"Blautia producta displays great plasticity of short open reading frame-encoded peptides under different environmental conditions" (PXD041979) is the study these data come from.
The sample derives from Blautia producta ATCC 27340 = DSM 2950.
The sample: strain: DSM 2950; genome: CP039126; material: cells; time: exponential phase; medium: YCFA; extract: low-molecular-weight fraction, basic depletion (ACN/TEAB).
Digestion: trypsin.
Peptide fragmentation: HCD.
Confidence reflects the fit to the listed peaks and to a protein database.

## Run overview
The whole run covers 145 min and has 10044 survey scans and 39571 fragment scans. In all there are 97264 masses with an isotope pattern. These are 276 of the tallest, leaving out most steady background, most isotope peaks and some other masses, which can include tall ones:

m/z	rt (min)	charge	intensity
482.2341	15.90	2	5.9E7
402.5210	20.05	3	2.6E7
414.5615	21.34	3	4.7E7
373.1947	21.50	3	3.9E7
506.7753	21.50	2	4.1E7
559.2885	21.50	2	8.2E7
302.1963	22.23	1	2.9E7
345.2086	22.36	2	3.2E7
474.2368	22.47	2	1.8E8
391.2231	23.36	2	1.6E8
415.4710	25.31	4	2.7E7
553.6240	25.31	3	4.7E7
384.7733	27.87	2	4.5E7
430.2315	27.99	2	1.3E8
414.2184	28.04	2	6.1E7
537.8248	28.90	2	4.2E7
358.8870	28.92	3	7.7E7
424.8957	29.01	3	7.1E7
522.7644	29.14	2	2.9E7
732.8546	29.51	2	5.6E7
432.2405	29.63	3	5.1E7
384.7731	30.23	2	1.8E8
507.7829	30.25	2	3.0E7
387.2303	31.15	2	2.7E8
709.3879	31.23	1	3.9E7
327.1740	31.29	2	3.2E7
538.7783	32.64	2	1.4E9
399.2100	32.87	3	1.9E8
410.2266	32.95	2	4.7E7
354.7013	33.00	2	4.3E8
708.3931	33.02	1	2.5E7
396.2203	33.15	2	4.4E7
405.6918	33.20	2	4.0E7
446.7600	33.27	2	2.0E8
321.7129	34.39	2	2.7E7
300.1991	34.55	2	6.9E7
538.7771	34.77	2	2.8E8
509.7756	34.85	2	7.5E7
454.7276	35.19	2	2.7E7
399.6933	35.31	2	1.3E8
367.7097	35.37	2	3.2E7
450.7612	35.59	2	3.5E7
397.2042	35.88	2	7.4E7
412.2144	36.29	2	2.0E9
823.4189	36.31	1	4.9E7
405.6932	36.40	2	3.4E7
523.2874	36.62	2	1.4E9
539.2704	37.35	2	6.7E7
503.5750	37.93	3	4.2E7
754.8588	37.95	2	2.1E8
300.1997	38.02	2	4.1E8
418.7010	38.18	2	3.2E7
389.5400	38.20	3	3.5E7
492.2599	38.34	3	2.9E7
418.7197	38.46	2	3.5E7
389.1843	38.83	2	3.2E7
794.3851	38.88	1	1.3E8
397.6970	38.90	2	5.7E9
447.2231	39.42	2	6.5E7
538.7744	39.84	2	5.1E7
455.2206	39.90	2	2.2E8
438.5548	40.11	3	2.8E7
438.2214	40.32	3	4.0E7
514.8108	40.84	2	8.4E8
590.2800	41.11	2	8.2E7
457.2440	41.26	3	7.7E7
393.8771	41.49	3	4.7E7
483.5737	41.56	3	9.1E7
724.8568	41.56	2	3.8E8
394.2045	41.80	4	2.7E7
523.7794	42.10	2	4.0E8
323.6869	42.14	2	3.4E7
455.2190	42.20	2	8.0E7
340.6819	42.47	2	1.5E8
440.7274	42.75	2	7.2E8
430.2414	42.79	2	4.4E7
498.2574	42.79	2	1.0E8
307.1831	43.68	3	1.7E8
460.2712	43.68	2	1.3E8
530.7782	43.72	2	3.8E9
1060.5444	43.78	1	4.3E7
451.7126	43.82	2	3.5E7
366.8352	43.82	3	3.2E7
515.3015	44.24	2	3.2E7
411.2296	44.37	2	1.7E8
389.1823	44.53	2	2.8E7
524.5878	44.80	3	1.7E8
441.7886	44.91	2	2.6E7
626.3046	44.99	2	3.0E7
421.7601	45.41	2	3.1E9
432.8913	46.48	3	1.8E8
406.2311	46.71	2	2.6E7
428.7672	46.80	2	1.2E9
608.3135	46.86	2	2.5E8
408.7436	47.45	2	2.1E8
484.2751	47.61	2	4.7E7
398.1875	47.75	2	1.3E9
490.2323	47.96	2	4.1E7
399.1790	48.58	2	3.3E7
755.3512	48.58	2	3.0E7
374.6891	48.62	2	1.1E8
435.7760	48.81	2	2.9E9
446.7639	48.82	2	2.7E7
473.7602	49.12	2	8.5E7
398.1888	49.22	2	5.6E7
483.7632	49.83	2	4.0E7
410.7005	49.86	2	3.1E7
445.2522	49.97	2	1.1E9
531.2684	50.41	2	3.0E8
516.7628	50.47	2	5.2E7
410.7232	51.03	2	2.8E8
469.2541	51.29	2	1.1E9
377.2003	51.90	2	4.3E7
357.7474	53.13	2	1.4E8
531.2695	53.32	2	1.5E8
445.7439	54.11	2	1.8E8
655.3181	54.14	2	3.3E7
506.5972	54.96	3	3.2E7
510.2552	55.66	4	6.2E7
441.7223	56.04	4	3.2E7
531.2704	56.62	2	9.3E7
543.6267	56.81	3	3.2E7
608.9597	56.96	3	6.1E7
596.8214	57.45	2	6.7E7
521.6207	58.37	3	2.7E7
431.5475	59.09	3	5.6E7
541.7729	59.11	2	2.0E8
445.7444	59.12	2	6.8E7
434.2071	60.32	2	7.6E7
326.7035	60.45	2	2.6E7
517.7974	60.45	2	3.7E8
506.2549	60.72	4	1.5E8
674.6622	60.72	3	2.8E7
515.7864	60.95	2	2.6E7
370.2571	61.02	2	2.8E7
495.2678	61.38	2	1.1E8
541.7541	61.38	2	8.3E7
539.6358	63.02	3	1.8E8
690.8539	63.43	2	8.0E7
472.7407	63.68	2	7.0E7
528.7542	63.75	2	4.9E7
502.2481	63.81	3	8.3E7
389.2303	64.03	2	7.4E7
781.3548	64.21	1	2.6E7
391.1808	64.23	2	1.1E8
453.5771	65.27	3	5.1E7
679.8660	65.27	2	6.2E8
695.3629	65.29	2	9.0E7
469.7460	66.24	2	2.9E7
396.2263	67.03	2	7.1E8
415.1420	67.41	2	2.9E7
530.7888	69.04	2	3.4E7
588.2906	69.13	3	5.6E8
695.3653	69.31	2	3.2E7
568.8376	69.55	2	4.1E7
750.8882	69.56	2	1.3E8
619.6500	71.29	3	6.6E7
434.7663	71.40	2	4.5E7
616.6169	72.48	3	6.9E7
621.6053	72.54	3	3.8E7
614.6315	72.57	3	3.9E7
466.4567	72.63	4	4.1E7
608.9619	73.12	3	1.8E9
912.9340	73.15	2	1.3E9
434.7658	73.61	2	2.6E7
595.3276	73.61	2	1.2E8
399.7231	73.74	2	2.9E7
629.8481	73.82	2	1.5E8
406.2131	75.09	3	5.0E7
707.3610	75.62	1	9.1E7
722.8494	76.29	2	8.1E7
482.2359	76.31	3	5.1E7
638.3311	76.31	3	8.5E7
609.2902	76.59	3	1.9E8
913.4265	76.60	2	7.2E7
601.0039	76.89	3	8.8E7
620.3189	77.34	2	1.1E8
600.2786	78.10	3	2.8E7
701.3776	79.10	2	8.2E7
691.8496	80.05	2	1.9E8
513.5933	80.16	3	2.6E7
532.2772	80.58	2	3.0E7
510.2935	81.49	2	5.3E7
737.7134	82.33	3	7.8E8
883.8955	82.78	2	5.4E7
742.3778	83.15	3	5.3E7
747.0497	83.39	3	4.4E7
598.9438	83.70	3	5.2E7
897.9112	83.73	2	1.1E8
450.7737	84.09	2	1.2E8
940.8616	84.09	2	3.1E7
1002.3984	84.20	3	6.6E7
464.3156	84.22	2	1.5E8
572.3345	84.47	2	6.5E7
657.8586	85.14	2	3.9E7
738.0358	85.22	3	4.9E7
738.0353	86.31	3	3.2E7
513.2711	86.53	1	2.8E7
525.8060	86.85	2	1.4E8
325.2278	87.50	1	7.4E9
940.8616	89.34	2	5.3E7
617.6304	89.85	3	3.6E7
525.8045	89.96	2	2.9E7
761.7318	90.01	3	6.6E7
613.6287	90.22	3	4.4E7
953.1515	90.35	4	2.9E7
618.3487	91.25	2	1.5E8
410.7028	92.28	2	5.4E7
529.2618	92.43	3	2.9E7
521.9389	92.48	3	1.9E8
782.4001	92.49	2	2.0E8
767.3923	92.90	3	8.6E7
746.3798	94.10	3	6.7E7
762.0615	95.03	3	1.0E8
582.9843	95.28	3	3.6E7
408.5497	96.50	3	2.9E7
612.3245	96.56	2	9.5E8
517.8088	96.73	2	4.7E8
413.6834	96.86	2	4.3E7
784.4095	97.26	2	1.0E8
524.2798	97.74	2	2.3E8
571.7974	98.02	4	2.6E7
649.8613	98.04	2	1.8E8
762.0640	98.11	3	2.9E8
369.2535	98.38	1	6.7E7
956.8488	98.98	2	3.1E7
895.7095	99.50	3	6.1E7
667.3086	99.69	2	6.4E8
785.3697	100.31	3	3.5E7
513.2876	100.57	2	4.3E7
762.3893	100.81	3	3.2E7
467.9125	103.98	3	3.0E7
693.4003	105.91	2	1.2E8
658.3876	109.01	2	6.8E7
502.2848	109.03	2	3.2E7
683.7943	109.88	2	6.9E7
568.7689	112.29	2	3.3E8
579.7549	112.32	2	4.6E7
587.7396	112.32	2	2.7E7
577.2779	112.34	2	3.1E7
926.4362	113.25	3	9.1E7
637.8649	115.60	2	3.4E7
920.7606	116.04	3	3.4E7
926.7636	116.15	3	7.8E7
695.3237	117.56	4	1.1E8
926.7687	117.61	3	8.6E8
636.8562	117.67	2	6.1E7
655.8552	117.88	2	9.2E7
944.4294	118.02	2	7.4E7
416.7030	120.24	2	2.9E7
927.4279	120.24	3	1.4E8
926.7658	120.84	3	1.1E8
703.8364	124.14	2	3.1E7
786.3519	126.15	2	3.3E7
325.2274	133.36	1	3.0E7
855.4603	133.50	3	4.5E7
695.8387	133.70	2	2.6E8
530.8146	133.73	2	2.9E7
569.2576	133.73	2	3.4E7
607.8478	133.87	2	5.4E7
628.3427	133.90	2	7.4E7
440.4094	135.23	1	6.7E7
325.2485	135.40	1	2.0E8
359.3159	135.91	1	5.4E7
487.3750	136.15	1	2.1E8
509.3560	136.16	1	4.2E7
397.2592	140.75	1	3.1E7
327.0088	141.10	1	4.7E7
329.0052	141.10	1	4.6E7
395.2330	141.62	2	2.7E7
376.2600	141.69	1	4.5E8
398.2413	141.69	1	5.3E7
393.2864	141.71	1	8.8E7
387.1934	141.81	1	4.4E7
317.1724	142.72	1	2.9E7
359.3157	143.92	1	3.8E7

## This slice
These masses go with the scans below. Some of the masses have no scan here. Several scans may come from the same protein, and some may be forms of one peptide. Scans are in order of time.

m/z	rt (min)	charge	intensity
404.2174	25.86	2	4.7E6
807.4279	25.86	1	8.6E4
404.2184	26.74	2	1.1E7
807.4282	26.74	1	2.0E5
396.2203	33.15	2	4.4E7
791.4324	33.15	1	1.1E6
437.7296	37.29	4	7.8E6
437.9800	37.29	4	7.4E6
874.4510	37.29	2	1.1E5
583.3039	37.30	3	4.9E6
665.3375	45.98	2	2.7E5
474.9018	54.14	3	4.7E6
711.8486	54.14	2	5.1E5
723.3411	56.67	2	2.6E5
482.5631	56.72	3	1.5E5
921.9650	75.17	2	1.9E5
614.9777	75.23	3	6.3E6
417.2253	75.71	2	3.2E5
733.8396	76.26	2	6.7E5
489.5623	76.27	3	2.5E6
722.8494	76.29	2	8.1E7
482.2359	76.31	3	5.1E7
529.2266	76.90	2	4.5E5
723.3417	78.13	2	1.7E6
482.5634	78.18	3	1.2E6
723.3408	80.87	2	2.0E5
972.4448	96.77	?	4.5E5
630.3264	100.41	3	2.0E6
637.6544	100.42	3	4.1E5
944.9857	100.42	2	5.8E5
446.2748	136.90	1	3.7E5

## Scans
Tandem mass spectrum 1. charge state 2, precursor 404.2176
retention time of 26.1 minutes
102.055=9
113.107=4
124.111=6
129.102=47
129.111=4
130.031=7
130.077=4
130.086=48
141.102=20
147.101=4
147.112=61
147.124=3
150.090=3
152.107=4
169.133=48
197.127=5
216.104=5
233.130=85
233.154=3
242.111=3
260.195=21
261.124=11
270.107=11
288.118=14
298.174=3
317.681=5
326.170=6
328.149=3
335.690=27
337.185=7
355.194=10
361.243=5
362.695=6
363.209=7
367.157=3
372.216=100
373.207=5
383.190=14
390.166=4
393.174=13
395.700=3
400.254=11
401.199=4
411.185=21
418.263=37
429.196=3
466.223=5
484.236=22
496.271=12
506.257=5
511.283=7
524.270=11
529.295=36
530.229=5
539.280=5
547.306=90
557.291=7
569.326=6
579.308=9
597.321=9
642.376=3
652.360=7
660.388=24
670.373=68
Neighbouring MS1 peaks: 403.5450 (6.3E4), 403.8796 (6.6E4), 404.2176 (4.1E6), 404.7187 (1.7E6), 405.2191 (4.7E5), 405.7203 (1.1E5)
Sequence: M[Oxidation]IEGTIK (high, 99%)
Source protein: ATPase (GXM18_12065, A0ABX6J7V3)
Assigned peaks:
y1 147.112
y2 260.195
y3 361.243
y4 418.263
y5 547.306
y6 660.388
b2 261.124
b3 390.166
y1-H2O 129.102
y1-NH3 130.086
y4-H2O 400.254
y5-H2O 529.295
y6-H2O 642.376
b2-CH4SO 197.127
b3-CH4SO 326.170
b4-CH4SO 383.190
b5-CH4SO 484.236
b5-H2O 530.229
b6-CH4SO 597.321
a2 233.130
parent-CH4SO(2+) 372.216
parent-NH3(2+) 395.700
internal-EGT-H2O 270.107
internal-EGT 288.118
internal-IEGT 401.199
E immonium 102.055

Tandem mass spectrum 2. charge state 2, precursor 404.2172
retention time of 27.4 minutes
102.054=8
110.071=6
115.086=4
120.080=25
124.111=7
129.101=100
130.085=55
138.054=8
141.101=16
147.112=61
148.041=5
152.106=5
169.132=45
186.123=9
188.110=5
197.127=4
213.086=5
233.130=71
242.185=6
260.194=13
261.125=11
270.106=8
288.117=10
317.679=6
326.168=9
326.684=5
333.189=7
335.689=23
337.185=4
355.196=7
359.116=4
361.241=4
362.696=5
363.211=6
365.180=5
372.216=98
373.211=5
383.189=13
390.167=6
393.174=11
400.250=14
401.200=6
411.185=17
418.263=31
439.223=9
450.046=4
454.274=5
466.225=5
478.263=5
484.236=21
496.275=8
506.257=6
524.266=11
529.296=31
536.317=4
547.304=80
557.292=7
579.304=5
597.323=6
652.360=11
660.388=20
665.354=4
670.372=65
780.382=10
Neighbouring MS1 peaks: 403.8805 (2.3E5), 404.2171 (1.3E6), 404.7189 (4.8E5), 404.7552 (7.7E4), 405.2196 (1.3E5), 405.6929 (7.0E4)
The same precursor as scan 1. Shared peaks include scan 1's b2, b3, y1, y2, y3, y4, y5 and y6.
Sequence: M[Oxidation]IEGTIK (high, 99%)
Source protein: ATPase (GXM18_12065, A0ABX6J7V3)
Assigned peaks:
y1 147.112
y2 260.194
y3 361.241
y4 418.263
y5 547.304
y6 660.388
b2 261.125
b3 390.167
y1-H2O 129.101
y1-NH3 130.085
y2-H2O 242.185
y4-H2O 400.250
y5-H2O 529.296
b2-CH4SO 197.127
b3-CH4SO 326.168
b4-CH4SO 383.189
b5-CH4SO 484.236
b6-CH4SO 597.323
a2 233.130
parent-CH4SO(2+) 372.216
internal-EGT-H2O 270.106
internal-EGT 288.117
internal-IEGT 401.200
E immonium 102.054

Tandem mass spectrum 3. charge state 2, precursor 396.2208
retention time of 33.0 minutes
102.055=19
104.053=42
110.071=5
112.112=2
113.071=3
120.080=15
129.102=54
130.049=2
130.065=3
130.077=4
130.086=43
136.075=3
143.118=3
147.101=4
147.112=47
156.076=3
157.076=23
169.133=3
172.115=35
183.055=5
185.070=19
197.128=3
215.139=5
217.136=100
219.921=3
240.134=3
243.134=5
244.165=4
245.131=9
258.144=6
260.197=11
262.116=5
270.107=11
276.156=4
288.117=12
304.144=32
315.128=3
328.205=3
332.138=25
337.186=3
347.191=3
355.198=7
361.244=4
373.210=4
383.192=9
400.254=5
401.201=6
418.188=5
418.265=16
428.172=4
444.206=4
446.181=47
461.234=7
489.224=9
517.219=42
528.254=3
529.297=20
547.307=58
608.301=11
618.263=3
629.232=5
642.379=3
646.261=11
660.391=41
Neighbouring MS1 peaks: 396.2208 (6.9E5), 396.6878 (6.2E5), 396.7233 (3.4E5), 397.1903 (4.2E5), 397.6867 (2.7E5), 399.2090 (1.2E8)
Compared with scan 2, the neutral mass is about 15.99 Da lighter. The peaks in common include scan 2's y1, y2, y3, y4, y5 and y6. Shifted by that mass: that scan's b2 to 245.131.
Sequence: MIEGTIK (high, 99%)
Source protein: ATPase (GXM18_12065, A0ABX6J7V3)
Assigned peaks:
y1 147.112
y2 260.197
y3 361.244
y4 418.265
y5 547.307
y6 660.391
b2 245.131
y1-H2O 129.102
y1-NH3 130.086
y4-H2O 400.254
y5-H2O 529.297
y6-H2O 642.379
a2 217.136
internal-TI-H2O 197.128
internal-TI 215.139
internal-IE 243.134
internal-EGT-H2O 270.107
internal-EGT 288.117
internal-IEGT 401.201
E immonium 102.055
M immonium 104.053

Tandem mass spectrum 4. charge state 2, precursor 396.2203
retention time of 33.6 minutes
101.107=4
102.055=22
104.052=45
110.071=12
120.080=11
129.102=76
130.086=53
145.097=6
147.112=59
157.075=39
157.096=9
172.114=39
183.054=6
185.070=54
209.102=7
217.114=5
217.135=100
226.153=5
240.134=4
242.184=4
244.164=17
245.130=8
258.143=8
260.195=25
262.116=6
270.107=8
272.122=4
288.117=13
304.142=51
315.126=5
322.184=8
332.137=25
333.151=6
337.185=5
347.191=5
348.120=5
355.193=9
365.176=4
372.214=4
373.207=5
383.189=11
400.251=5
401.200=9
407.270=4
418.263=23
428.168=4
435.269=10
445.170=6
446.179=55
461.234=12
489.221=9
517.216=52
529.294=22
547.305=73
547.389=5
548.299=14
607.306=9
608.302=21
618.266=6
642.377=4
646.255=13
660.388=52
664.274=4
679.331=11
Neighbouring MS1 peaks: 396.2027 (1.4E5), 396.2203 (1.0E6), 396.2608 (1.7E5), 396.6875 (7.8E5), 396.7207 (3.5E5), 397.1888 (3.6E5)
Same precursor as scan 3. The peaks in common include scan 3's b2, y1, y2, y4, y5 and y6.
Sequence: MIEGTIK (fairly high, 95%)
Source protein: ATPase (GXM18_12065, A0ABX6J7V3)
Assigned peaks:
y1 147.112
y2 260.195
y4 418.263
y5 547.305
y6 660.388
b2 245.130
y1-H2O 129.102
y1-NH3 130.086
y2-H2O 242.184
y4-H2O 400.251
y5-H2O 529.294
y6-H2O 642.377
y6-NH3(2+) 322.184
a2 217.135
internal-EGT-H2O 270.107
internal-EGT 288.117
internal-IEGT 401.200
K immonium 101.107
E immonium 102.055
M immonium 104.052

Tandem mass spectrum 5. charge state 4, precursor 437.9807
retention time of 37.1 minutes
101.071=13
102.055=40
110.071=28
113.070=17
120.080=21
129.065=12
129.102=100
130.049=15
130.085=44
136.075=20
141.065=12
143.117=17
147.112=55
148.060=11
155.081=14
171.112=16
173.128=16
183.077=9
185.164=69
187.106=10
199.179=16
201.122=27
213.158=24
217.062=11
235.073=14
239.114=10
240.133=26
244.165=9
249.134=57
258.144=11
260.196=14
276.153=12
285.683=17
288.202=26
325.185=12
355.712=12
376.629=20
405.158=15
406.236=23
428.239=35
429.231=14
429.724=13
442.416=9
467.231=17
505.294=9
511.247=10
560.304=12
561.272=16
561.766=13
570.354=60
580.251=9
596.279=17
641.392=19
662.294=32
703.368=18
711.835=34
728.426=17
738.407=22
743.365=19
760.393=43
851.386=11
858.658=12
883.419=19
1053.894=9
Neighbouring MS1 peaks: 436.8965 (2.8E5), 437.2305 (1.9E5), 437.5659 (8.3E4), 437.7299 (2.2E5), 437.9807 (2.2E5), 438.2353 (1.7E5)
Sequence: VLIVSDTHGHEGNLEK selected as M+1 (high, 99%)
Source protein: Phosphoesterase (GXM18_10430, A0ABX6J9A6)
Assigned peaks:
y1 147.112
y2 276.153
y5 560.304
y8 883.419
y10(2+) 561.272
y12(2+) 662.294
y13(2+) 711.835
b2 213.158
b7 728.426
y1-H2O 129.102
y1-NH3 130.085
y2-H2O 258.144
a2 185.164
E immonium 102.055
H immonium 110.071

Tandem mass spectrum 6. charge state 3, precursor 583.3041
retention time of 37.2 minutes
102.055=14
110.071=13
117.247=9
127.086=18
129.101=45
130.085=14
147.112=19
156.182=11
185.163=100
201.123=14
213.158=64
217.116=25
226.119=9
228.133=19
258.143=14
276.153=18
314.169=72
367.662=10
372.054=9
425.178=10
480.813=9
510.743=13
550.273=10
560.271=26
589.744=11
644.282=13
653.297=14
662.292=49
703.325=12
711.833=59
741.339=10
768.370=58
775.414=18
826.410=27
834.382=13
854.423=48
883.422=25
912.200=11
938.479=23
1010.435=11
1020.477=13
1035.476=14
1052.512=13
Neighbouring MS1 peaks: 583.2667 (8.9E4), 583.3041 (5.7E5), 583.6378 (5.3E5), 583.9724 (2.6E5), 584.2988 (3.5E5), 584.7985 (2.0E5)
Sequence: VLIVSDTHGHEGNLEK (high, 99%)
Source protein: Phosphoesterase (GXM18_10430, A0ABX6J9A6)
Assigned peaks:
y1 147.112
y2 276.153
y8 883.422
y9 1020.477
y9(2+) 510.743
y12(2+) 662.292
y13(2+) 711.833
y14(2+) 768.370
b2 213.158
y1-H2O 129.101
y1-NH3 130.085
y2-H2O 258.143
a2 185.163
internal-NL 228.133
E immonium 102.055
H immonium 110.071

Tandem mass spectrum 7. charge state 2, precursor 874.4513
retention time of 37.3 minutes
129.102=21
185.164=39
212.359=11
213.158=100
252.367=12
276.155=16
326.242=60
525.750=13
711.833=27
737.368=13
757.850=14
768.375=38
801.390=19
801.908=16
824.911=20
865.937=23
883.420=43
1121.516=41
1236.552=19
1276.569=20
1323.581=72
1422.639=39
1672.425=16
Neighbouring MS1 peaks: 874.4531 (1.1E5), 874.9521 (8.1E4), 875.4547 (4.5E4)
The same neutral mass as scan 6, at another charge and at about the same time. Shared peaks include scan 6's b2, y2, y8, y13(2+) and y14(2+).
Sequence: VLIVSDTHGHEGNLEK (high, 99%)
Source protein: Phosphoesterase (GXM18_10430, A0ABX6J9A6)
Assigned peaks:
y2 276.155
y8 883.420
y10 1121.516
y11 1236.552
y12 1323.581
y13 1422.639
y13(2+) 711.833
y14(2+) 768.375
y15(2+) 824.911
b2 213.158
b3 326.242
b15(2+) 801.390
y1-H2O 129.102
a2 185.164
parent-NH3(2+) 865.937

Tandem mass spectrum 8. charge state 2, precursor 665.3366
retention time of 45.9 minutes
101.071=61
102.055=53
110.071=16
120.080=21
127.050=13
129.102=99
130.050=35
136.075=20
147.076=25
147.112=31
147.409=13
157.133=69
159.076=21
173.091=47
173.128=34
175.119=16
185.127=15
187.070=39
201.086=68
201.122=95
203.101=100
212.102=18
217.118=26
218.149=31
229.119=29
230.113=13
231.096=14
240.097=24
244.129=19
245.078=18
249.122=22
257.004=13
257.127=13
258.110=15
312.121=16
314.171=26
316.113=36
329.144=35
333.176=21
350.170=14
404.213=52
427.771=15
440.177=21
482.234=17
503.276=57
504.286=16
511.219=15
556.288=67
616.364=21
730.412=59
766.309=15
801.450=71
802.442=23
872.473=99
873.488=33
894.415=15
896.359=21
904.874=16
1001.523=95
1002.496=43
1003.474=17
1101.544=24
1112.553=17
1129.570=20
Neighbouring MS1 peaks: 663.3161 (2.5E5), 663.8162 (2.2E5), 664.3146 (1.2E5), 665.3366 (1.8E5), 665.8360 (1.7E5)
Sequence: AEQEAANIVADAK (high, 99%)
Source protein: ATPase (GXM18_12065, A0ABX6J7V3)
Assigned peaks:
y1 147.112
y2 218.149
y3 333.176
y4 404.213
y5 503.276
y6 616.364
y7 730.412
y8 801.450
y9 872.473
y10 1001.523
b2 201.086
b3 329.144
y1-H2O 129.102
y2-NH3 201.122
y11-NH3 1112.553
y11-H2O(2+) 556.288
b3-NH3 312.121
b4-H2O 440.177
a2 173.091
internal-AD-CO 159.076
internal-AD 187.070
Q immonium 101.071
E immonium 102.055

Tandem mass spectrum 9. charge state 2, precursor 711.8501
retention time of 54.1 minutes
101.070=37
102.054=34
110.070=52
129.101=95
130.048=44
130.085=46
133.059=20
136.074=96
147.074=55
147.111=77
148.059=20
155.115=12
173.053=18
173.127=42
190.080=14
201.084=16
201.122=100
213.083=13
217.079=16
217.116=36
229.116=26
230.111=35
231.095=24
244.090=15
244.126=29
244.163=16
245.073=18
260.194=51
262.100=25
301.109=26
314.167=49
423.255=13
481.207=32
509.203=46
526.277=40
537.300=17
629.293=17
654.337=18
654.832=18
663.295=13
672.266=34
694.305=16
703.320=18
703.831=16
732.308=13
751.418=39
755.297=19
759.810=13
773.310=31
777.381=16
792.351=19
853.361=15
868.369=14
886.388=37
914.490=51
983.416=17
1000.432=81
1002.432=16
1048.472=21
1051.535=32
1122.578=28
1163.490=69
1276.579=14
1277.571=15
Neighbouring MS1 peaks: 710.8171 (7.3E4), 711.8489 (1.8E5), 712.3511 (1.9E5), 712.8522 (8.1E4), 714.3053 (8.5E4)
Sequence: DGQAHYTINYLK (fairly high, 90%)
Source protein: Phosphoesterase (GXM18_10430, A0ABX6J9A6)
Assigned peaks:
y1 147.111
y2 260.194
y3 423.255
y4 537.300
y6 751.418
y7 914.490
y8 1051.535
y8(2+) 526.277
y9 1122.578
y11(2+) 654.337
b2 173.053
b3 301.109
b5 509.203
b6 672.266
b7 773.310
b8 886.388
b9 1000.432
b10 1163.490
b11 1276.579
y1-H2O 129.101
y1-NH3 130.085
b7-H2O 755.297
b8-H2O 868.369
b9-NH3 983.416
a5 481.207
parent-NH3(2+) 703.320
Q immonium 101.070
H immonium 110.070
Y immonium 136.074
b11 iso1 1277.571

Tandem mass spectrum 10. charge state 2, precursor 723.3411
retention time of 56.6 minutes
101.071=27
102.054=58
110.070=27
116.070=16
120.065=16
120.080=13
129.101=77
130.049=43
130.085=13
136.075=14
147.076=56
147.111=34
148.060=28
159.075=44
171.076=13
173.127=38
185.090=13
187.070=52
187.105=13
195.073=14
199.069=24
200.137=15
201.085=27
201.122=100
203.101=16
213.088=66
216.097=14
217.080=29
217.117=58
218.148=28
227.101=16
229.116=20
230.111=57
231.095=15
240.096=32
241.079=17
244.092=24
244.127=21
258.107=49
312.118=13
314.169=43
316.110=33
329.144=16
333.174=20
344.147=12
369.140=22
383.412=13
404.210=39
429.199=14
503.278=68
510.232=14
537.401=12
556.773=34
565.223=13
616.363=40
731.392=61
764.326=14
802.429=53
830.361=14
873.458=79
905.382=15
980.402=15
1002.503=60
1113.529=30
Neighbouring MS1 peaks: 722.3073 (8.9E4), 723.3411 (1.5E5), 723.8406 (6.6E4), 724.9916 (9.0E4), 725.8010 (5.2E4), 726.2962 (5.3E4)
Compared with scan 8, the neutral mass is about 116.01 Da heavier. The peaks in common include that scan's y1, y2, y3, y4, y5 and y6.
Sequence: DAEQEAAN[Deamidated]IVADAK (high, 99%)
Source protein: ATPase (GXM18_12065, A0ABX6J7V3)
Assigned peaks:
y1 147.111
y2 218.148
y3 333.174
y4 404.210
y5 503.278
y6 616.363
y7 731.392
y8 802.429
y9 873.458
y10 1002.503
b2 187.070
b3 316.110
y1-H2O 129.101
y1-NH3 130.085
y2-H2O 200.137
y2-NH3 201.122
y11-NH3 1113.529
y11-H2O(2+) 556.773
a2 159.075
internal-AAN[Deamidated] 258.107
internal-AEQ 329.144
Q immonium 101.071
E immonium 102.054

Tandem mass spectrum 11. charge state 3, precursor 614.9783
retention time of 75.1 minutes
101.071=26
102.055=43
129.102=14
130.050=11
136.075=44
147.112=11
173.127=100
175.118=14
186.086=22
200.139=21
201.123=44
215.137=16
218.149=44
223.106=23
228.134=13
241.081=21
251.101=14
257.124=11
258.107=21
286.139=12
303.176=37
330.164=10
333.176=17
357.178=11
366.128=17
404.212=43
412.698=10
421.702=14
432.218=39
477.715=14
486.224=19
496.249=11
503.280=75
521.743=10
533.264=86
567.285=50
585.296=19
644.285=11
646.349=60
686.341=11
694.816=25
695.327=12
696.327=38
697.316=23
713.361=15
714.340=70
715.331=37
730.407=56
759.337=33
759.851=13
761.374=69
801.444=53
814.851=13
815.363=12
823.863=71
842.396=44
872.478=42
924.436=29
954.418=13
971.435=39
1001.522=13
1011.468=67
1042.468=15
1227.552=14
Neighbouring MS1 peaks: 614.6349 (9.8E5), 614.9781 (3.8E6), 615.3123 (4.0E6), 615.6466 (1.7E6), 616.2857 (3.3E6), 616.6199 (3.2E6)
Against scan 8, the neutral mass is about 513.25 Da heavier. The peaks in common include scan 8's y2, y3, y4, y5, y7, y8, y9 and y10. Moved by the same mass: scan 8's b2 to 714.340 (b6 here), b3 to 842.396 (b7 here).
Sequence: EIRDAEQEAANIVADAK (high, 99%)
Source protein: ATPase (GXM18_12065, A0ABX6J7V3)
Assigned peaks:
y1 147.112
y2 218.149
y3 333.176
y4 404.212
y5 503.280
y7 730.407
y8 801.444
y9 872.478
y10 1001.522
b5 585.296
b6 714.340
b7 842.396
b7(2+) 421.702
b8 971.435
b8(2+) 486.224
b9 1042.468
b9(2+) 521.743
b11 1227.552
y1-H2O 129.102
y2-H2O 200.139
y2-NH3 201.123
b4-H2O 496.249
b5-H2O 567.285
b6-H2O 696.327
b6-NH3 697.316
b7-H2O(2+) 412.698
b8-NH3 954.418
b8-NH3(2+) 477.715
a1 102.055
a2 215.137
a6 686.341
internal-AN 186.086
internal-NI 228.134
internal-AAN 257.124
internal-EQ 258.107
internal-VAD 286.139
Q immonium 101.071

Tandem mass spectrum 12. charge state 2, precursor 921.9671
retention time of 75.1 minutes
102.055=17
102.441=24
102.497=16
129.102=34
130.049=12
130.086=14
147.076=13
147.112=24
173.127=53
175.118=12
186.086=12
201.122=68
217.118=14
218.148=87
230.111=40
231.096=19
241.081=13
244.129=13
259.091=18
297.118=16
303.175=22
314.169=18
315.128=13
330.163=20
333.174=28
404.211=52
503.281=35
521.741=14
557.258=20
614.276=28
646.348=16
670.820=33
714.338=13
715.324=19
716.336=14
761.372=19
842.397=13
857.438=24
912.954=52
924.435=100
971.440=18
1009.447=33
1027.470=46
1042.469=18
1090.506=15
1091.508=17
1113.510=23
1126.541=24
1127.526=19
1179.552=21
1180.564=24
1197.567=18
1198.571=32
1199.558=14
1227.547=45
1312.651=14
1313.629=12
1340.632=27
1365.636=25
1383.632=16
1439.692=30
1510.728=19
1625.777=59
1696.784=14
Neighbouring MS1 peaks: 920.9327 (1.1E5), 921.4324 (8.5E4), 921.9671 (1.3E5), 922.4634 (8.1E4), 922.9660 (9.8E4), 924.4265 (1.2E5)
Same neutral mass as scan 11, in a different charge state and at about the same time. The peaks in common include scan 11's b9, b9(2+), b11, y1, y2, y3, y4 and y5.
Sequence: EIRDAEQEAANIVADAK (high, 99%)
Source protein: ATPase (GXM18_12065, A0ABX6J7V3)
Assigned peaks:
y1 147.112
y2 218.148
y3 333.174
y4 404.211
y5 503.281
y16(2+) 857.438
b6 714.338
b7 842.397
b8 971.440
b9 1042.469
b9(2+) 521.741
b10 1113.510
b10(2+) 557.258
b11 1227.547
b11(2+) 614.276
b12 1340.632
b12(2+) 670.820
b13 1439.692
b14 1510.728
b15 1625.777
b16 1696.784
y1-H2O 129.102
y1-NH3 130.086
y2-NH3 201.122
a1 102.055
a11 1199.558
parent-H2O(2+) 912.954
internal-AN 186.086

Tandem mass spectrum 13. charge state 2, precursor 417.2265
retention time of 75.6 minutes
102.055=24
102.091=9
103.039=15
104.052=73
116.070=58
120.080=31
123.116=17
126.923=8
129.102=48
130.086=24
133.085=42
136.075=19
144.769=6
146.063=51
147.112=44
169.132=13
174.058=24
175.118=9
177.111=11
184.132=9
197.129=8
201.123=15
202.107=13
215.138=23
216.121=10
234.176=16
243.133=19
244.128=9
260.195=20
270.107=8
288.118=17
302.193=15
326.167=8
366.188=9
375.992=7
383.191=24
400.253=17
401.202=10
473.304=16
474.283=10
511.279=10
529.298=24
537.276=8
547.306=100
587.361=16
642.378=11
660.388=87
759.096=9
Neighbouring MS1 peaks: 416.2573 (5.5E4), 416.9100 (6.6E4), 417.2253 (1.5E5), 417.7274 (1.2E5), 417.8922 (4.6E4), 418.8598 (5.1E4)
Compared with scan 3, this peptide measures about 42.01 Da heavier. The peaks in common include that scan's y1, y2, y5 and y6.
Sequence: [Acetyl]-MIEGTIK (fairly high, 95%)
Source protein: ATPase (GXM18_12065, A0ABX6J7V3)
Assigned peaks:
y1 147.112
y2 260.195
y5 547.306
y6 660.388
b1 174.058
y1-H2O 129.102
y1-NH3 130.086
y4-H2O 400.253
y4-NH3(2+) 201.123
y5-H2O 529.298
y6-H2O 642.378
a1 146.063
internal-TI-H2O 197.129
internal-TI 215.138
internal-IE 243.133
internal-EGT-H2O 270.107
internal-EGT 288.118
internal-IEGT 401.202
E immonium 102.055
M immonium 104.052

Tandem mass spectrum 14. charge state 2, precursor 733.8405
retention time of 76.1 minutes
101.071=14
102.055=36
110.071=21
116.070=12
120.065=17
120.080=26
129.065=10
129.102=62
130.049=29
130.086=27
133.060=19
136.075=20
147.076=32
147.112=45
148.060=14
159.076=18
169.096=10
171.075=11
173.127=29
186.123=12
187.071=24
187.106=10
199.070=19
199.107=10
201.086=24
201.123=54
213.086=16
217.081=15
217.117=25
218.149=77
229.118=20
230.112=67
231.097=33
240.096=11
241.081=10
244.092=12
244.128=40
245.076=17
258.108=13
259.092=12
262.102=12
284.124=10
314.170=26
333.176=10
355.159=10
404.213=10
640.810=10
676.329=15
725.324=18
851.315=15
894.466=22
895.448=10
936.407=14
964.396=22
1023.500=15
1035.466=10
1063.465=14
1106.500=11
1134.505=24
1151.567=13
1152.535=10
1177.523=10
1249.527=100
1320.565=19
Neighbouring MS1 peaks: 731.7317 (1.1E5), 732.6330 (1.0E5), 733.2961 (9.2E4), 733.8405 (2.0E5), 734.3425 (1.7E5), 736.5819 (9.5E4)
Against scan 10, the neutral mass is about 21.00 Da heavier. Recurring here: that scan's b2, y1, y2, y3 and y4. Moved by the same mass: that scan's y10 to 1023.500.
Sequence: DAEQEAANIVADAK + a sodium ion in place of a proton (+21.982 Da) (site open) (fairly high, 90%)
Source protein: ATPase (GXM18_12065, A0ABX6J7V3)
Assigned peaks:
y1 147.112
y2 218.149
y3 333.176
y4 404.213
y10 1023.500
y11 1151.567
y12(2+) 640.810
y13(2+) 676.329
b2 187.071
b8 851.315
b9 964.396
b10 1063.465
b11 1134.505
b12 1249.527
b13 1320.565
y1-H2O 129.102
y1-NH3 130.086
y2-NH3 201.123
a2 159.076
a9 936.407
a10 1035.466
a11 1106.500
parent-NH3(2+) 725.324
internal-ADA 258.108
Q immonium 101.071
E immonium 102.055

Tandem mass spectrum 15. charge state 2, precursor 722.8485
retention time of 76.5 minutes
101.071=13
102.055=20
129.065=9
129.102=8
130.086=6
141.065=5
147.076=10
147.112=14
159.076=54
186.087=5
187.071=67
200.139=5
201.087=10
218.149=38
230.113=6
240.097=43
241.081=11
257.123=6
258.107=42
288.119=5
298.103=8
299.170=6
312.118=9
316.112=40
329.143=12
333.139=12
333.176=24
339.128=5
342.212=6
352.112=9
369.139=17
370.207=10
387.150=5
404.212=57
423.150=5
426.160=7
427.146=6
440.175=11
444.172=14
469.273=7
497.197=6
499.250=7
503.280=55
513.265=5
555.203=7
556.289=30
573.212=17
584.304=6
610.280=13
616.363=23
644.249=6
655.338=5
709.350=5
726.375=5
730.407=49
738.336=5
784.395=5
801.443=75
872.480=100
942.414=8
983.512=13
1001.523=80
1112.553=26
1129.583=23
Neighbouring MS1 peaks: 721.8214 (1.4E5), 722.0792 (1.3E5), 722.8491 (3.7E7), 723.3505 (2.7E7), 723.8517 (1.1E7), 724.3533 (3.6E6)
Compared with scan 10, this peptide measures about 0.99 Da lighter. The peaks in common include that scan's b2, b3, y1, y2, y3, y4, y5 and y6. Shifted by that mass: that scan's y7 to 730.407, y8 to 801.443, y9 to 872.480, y10 to 1001.523.
Sequence: DAEQEAANIVADAK (high, 99%)
Source protein: ATPase (GXM18_12065, A0ABX6J7V3)
Assigned peaks:
y1 147.112
y2 218.149
y3 333.176
y4 404.212
y5 503.280
y6 616.363
y7 730.407
y8 801.443
y9 872.480
y10 1001.523
y11 1129.583
b2 187.071
b3 316.112
b4 444.172
b5 573.212
b6 644.249
b9 942.414
y1-H2O 129.102
y1-NH3 130.086
y2-H2O 200.139
y10-H2O 983.512
y11-NH3 1112.553
y11-H2O(2+) 556.289
b3-H2O 298.103
b4-H2O 426.160
b4-NH3 427.146
b5-H2O 555.203
a2 159.076
a3 288.119
internal-AN 186.087
internal-AE 201.087
internal-EQ-CO 230.113
internal-EQ-H2O 240.097
internal-AAN 257.123
internal-EQ 258.107
internal-ANI 299.170
internal-AEQ 329.143
internal-EQE-H2O 369.139
internal-AANI 370.207
internal-EQE 387.150
Q immonium 101.071
E immonium 102.055

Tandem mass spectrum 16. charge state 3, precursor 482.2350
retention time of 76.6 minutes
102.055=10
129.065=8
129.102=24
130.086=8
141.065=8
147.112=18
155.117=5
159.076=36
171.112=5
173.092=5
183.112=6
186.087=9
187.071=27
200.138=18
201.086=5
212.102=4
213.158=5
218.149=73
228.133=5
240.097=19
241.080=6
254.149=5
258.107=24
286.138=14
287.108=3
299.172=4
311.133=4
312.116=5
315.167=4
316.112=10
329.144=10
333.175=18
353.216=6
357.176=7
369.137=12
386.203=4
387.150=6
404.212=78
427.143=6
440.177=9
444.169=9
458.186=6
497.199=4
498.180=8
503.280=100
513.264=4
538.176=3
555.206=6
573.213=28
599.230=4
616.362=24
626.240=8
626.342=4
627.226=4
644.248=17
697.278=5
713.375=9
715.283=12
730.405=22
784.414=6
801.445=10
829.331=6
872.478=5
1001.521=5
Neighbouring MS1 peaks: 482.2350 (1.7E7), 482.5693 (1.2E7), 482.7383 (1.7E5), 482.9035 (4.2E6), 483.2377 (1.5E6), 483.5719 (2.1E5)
Same neutral mass as scan 15, at another charge and at about the same time. Shared peaks include that scan's y3, y4, y5, y6, y7, y8, y9 and y10.
Sequence: DAEQEAANIVADAK (high, 99%)
Source protein: ATPase (GXM18_12065, A0ABX6J7V3)
Assigned peaks:
y1 147.112
y2 218.149
y3 333.175
y4 404.212
y5 503.280
y6 616.362
y7 730.405
y8 801.445
y9 872.478
y10 1001.521
b2 187.071
b3 316.112
b4 444.169
b5 573.213
b6 644.248
b7 715.283
b8 829.331
y1-H2O 129.102
y1-NH3 130.086
y2-H2O 200.138
y3-H2O 315.167
y4-H2O 386.203
y7-NH3 713.375
y8-NH3 784.414
b4-NH3 427.143
b5-H2O 555.206
b6-H2O 626.240
b6-NH3 627.226
b7-H2O 697.278
a2 159.076
internal-VA 171.112
internal-AE-CO 173.092
internal-AN 186.087
internal-AE 201.086
internal-IV 213.158
internal-NI 228.133
internal-EQ-H2O 240.097
internal-EQ 258.107
internal-VAD 286.138
internal-ANI 299.172
internal-AEQ-H2O 311.133
internal-AEQ 329.144
internal-VADA 357.176
internal-EQE-H2O 369.137
internal-EQE 387.150
internal-AEQE 458.186
E immonium 102.055

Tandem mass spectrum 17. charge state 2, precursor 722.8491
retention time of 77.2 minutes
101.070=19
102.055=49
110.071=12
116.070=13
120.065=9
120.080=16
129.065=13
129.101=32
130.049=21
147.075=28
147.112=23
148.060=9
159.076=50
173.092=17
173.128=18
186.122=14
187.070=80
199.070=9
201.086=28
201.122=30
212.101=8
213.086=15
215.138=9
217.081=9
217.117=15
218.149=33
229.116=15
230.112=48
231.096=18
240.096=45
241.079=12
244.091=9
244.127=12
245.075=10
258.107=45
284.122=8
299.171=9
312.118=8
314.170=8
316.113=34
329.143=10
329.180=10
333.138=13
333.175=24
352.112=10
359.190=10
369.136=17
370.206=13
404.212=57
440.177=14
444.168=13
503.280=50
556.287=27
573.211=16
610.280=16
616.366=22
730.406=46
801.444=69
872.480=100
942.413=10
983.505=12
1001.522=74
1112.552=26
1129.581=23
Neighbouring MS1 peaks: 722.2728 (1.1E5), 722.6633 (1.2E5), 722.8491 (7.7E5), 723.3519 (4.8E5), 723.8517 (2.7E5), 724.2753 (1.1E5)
Same neutral mass as scan 16, at another charge. Shared peaks include that scan's y3, y4, y5, y6, y7, y8, y9 and y10.
Sequence: DAEQEAANIVADAK (high, 99%)
Source protein: ATPase (GXM18_12065, A0ABX6J7V3)
Assigned peaks:
y1 147.112
y2 218.149
y3 333.175
y4 404.212
y5 503.280
y6 616.366
y7 730.406
y8 801.444
y9 872.480
y10 1001.522
y11 1129.581
b2 187.070
b3 316.113
b4 444.168
b5 573.211
b9 942.413
y1-H2O 129.101
y2-NH3 201.122
y10-H2O 983.505
y11-NH3 1112.552
y11-H2O(2+) 556.287
a2 159.076
internal-AE-CO 173.092
internal-AE 201.086
internal-EQ-CO 230.112
internal-EQ-H2O 240.096
internal-EQ 258.107
internal-ANI 299.171
internal-AEQ 329.143
internal-AANI 370.206
Q immonium 101.070
E immonium 102.055

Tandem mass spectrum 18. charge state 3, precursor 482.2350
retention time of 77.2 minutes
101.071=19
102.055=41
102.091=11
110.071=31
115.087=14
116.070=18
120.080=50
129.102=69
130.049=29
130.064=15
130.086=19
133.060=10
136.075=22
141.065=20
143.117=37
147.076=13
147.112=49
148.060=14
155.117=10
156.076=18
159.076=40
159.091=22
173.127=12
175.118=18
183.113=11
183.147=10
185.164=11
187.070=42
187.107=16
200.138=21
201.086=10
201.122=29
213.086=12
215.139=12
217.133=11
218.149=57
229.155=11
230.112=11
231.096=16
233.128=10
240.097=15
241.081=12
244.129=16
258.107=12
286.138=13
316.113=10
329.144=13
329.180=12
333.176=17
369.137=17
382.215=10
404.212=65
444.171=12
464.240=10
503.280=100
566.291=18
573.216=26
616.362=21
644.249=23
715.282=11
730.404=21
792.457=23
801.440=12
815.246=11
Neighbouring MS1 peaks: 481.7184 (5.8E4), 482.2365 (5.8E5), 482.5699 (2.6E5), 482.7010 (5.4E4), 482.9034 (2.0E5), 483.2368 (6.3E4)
Same precursor as scan 16. The peaks in common include scan 16's y1, y2, y3, y4, y5, y6, y7 and y8.
Sequence: DAEQEAANIVADAK (high, 99%)
Source protein: ATPase (GXM18_12065, A0ABX6J7V3)
Assigned peaks:
y1 147.112
y2 218.149
y3 333.176
y4 404.212
y5 503.280
y6 616.362
y7 730.404
y8 801.440
b2 187.070
b3 316.113
b4 444.171
b5 573.216
b6 644.249
b7 715.282
y1-H2O 129.102
y1-NH3 130.086
y2-H2O 200.138
y2-NH3 201.122
a2 159.076
internal-ADA 258.107
internal-VAD 286.138
internal-AEQ 329.144
Q immonium 101.071
E immonium 102.055

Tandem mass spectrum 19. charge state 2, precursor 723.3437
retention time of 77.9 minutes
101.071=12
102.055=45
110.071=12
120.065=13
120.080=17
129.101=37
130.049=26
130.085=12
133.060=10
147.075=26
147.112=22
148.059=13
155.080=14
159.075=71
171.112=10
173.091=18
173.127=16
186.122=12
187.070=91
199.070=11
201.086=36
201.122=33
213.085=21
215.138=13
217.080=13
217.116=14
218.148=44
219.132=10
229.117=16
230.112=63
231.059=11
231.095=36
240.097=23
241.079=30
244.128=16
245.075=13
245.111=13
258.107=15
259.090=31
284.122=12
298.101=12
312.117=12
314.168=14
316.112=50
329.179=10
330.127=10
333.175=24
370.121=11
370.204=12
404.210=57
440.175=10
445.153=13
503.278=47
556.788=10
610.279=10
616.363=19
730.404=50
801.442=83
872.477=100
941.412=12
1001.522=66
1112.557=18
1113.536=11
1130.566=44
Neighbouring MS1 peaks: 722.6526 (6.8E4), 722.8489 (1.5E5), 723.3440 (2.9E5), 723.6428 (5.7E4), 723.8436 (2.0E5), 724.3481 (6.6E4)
The same precursor as scan 10, but 21 min later. A modification may sit on another residue here, which would move the fragments between the two sites. Shared peaks include scan 10's b2, b3, y1, y2, y3, y4, y5 and y6.
Sequence: DAEQ[Deamidated]EAANIVADAK (high, 99%)
Source protein: ATPase (GXM18_12065, A0ABX6J7V3)
Assigned peaks:
y1 147.112
y2 218.148
y3 333.175
y4 404.210
y5 503.278
y6 616.363
y7 730.404
y8 801.442
y9 872.477
y10 1001.522
y11 1130.566
b2 187.070
b3 316.112
b4 445.153
y1-H2O 129.101
y1-NH3 130.085
y2-NH3 201.122
y11-H2O 1112.557
y11-NH3 1113.536
b3-H2O 298.101
a2 159.075
internal-VA 171.112
internal-AE-CO 173.091
internal-AE 201.086
internal-EQ[Deamidated]-CO 231.095
internal-EQ[Deamidated]-H2O 241.079
internal-ADA 258.107
internal-EQ[Deamidated] 259.090
internal-AEQ[Deamidated]-H2O 312.117
internal-AEQ[Deamidated] 330.127
internal-AANI 370.204
E immonium 102.055

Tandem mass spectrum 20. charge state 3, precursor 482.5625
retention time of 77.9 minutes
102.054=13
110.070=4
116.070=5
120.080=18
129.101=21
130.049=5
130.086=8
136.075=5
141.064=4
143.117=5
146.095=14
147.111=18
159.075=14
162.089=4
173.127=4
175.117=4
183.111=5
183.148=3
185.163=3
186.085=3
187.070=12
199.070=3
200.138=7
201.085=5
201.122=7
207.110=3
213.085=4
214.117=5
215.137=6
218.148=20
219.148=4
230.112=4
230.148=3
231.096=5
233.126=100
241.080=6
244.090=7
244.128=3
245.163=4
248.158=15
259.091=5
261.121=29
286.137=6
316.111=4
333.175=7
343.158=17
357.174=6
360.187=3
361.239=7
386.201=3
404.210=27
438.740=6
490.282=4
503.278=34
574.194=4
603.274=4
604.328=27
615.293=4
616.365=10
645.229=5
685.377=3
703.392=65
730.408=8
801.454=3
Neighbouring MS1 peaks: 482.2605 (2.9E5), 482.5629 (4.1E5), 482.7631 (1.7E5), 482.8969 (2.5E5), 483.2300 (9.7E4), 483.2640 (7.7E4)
The same neutral mass as scan 10, in a different charge state, but 21 min later. A modification may sit on another residue here, which would move the fragments between the two sites. Recurring here: that scan's b2, b3, y1, y2, y3, y4, y5 and y6.
Sequence: DAEQ[Deamidated]EAANIVADAK (fairly high, 95%)
Source protein: ATPase (GXM18_12065, A0ABX6J7V3)
Assigned peaks:
y1 147.111
y2 218.148
y3 333.175
y4 404.210
y5 503.278
y6 616.365
y7 730.408
b2 187.070
b3 316.111
b5 574.194
b6 645.229
y1-H2O 129.101
y1-NH3 130.086
y2-H2O 200.138
y2-NH3 201.122
y4-H2O 386.201
a2 159.075
internal-VAD 286.137
internal-VADA 357.174
E immonium 102.054

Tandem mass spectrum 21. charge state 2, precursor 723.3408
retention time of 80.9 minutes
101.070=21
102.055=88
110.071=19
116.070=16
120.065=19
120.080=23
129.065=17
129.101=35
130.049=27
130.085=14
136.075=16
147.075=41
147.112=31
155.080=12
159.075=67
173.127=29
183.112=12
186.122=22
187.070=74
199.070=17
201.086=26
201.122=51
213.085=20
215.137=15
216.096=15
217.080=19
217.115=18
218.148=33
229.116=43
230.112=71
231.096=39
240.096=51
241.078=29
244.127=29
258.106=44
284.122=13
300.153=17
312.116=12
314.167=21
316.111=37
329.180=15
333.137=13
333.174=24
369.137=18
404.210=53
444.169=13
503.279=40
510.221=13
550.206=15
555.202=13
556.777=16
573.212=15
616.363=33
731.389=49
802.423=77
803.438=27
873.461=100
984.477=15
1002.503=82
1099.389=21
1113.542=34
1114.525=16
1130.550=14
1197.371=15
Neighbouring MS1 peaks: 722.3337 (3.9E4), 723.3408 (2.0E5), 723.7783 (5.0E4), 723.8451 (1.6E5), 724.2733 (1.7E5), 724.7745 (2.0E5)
The same precursor as scan 10, but 24 min later. The peaks in common include that scan's y3, y4, y5, y6, y7, y8, y9 and y10.
Sequence: DAEQEAAN[Deamidated]IVADAK (high, 99%)
Source protein: ATPase (GXM18_12065, A0ABX6J7V3)
Assigned peaks:
y1 147.112
y2 218.148
y3 333.174
y4 404.210
y5 503.279
y6 616.363
y7 731.389
y8 802.423
y9 873.461
y10 1002.503
y11 1130.550
b2 187.070
b3 316.111
b4 444.169
b5 573.212
y1-H2O 129.101
y1-NH3 130.085
y2-NH3 201.122
y11-NH3 1113.542
y11-H2O(2+) 556.777
b5-H2O 555.202
a2 159.075
internal-AE 201.086
internal-N[Deamidated]I 229.116
internal-EQ-CO 230.112
internal-EQ-H2O 240.096
internal-EQ 258.106
internal-AN[Deamidated]I 300.153
Q immonium 101.070
E immonium 102.055

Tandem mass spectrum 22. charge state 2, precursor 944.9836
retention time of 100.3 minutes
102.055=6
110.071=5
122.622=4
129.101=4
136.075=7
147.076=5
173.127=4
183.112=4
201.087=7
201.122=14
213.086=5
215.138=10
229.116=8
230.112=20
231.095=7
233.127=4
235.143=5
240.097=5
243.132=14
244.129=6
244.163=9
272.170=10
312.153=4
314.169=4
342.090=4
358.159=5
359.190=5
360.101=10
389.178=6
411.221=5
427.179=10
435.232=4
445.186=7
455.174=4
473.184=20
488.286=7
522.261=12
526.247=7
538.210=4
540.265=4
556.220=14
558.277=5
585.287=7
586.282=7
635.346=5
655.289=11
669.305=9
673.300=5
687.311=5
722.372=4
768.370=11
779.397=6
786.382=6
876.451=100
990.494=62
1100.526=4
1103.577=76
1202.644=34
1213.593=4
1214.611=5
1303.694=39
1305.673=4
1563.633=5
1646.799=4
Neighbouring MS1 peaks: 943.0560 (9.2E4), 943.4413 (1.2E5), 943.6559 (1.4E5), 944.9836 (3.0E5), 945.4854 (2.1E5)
Sequence: IEDDLTVLNPGSISYPR (high, 99%)
Source protein: Phosphoesterase (GXM18_10430, A0ABX6J9A6)
Assigned peaks:
y2 272.170
y3 435.232
y4 522.261
y5 635.346
y6 722.372
y7 779.397
y8 876.451
y9 990.494
y10 1103.577
y11 1202.644
y12 1303.694
b2 243.132
b3 358.159
b4 473.184
b6 687.311
b7 786.382
b4-H2O 455.174
b6-H2O 669.305
b7-H2O 768.370
a2 215.138
internal-TV-CO 173.127
internal-TV-H2O 183.112
internal-TV 201.122
internal-DL 229.116
internal-EDD-H2O 342.090
internal-EDD 360.101
E immonium 102.055
Y immonium 136.075

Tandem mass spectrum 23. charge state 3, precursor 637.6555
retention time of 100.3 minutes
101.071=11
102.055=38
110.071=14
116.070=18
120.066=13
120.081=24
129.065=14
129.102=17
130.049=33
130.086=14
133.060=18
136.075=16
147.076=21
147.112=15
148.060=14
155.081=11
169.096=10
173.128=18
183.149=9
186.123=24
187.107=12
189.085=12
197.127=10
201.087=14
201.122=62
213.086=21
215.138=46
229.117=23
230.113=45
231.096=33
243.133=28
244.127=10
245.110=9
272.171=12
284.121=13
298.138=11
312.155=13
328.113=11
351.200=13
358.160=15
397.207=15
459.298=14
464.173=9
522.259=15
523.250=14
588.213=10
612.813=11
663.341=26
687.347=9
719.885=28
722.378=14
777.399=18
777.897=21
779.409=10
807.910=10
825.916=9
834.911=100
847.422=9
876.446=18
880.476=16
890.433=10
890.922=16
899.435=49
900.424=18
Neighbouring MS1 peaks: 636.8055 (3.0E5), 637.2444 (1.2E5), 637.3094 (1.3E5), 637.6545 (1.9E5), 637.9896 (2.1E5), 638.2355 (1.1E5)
Sequence: not identified

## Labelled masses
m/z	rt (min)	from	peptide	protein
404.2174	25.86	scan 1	M[Oxidation]IEGTIK	ATPase (A0ABX6J7V3)
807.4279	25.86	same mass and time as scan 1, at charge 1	M[Oxidation]IEGTIK	ATPase (A0ABX6J7V3)
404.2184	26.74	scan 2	M[Oxidation]IEGTIK	ATPase (A0ABX6J7V3)
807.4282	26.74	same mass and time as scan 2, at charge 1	M[Oxidation]IEGTIK	ATPase (A0ABX6J7V3)
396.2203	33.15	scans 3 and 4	MIEGTIK	ATPase (A0ABX6J7V3)
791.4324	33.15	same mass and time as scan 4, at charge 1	MIEGTIK	ATPase (A0ABX6J7V3)
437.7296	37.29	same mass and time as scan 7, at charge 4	VLIVSDTHGHEGNLEK	Phosphoesterase (A0ABX6J9A6)
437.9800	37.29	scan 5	VLIVSDTHGHEGNLEK selected as M+1	Phosphoesterase (A0ABX6J9A6)
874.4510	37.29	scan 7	VLIVSDTHGHEGNLEK	Phosphoesterase (A0ABX6J9A6)
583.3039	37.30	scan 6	VLIVSDTHGHEGNLEK	Phosphoesterase (A0ABX6J9A6)
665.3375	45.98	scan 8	AEQEAANIVADAK	ATPase (A0ABX6J7V3)
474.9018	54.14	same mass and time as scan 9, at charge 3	DGQAHYTINYLK	Phosphoesterase (A0ABX6J9A6)
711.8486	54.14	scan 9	DGQAHYTINYLK	Phosphoesterase (A0ABX6J9A6)
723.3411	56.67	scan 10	DAEQEAAN[Deamidated]IVADAK	ATPase (A0ABX6J7V3)
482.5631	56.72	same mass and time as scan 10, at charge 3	DAEQEAAN[Deamidated]IVADAK	ATPase (A0ABX6J7V3)
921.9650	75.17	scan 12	EIRDAEQEAANIVADAK	ATPase (A0ABX6J7V3)
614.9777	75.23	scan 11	EIRDAEQEAANIVADAK	ATPase (A0ABX6J7V3)
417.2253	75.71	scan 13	[Acetyl]-MIEGTIK	ATPase (A0ABX6J7V3)
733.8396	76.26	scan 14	DAEQEAANIVADAK, carrying a sodium ion in place of a proton (+21.982 Da) at an undetermined site	ATPase (A0ABX6J7V3)
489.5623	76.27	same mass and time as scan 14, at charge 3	DAEQEAANIVADAK, carrying a sodium ion in place of a proton (+21.982 Da) at an undetermined site	ATPase (A0ABX6J7V3)
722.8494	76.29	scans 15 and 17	DAEQEAANIVADAK	ATPase (A0ABX6J7V3)
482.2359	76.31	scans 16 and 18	DAEQEAANIVADAK	ATPase (A0ABX6J7V3)
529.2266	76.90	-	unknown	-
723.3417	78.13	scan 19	DAEQ[Deamidated]EAANIVADAK	ATPase (A0ABX6J7V3)
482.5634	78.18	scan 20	DAEQ[Deamidated]EAANIVADAK	ATPase (A0ABX6J7V3)
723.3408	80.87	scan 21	DAEQEAAN[Deamidated]IVADAK	ATPase (A0ABX6J7V3)
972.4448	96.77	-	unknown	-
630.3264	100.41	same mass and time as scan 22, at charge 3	IEDDLTVLNPGSISYPR	Phosphoesterase (A0ABX6J9A6)
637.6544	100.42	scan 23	unknown	-
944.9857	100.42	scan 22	IEDDLTVLNPGSISYPR	Phosphoesterase (A0ABX6J9A6)
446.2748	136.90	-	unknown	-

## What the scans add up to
- Scans 1, 2, 3, 4, 8, 10, 11, 12, 13, 14, 15, 16, 17, 18, 19, 20 and 21: 4 peptides of ATPase (GXM18_12065, A0ABX6J7V3). These scans cover residues 1-24 of its 102 residues.
- Scans 5, 6, 7, 9 and 22: 3 peptides of Phosphoesterase (GXM18_10430, A0ABX6J9A6). These scans cover residues 3-18, 117-133 and 149-160 of its 160 residues.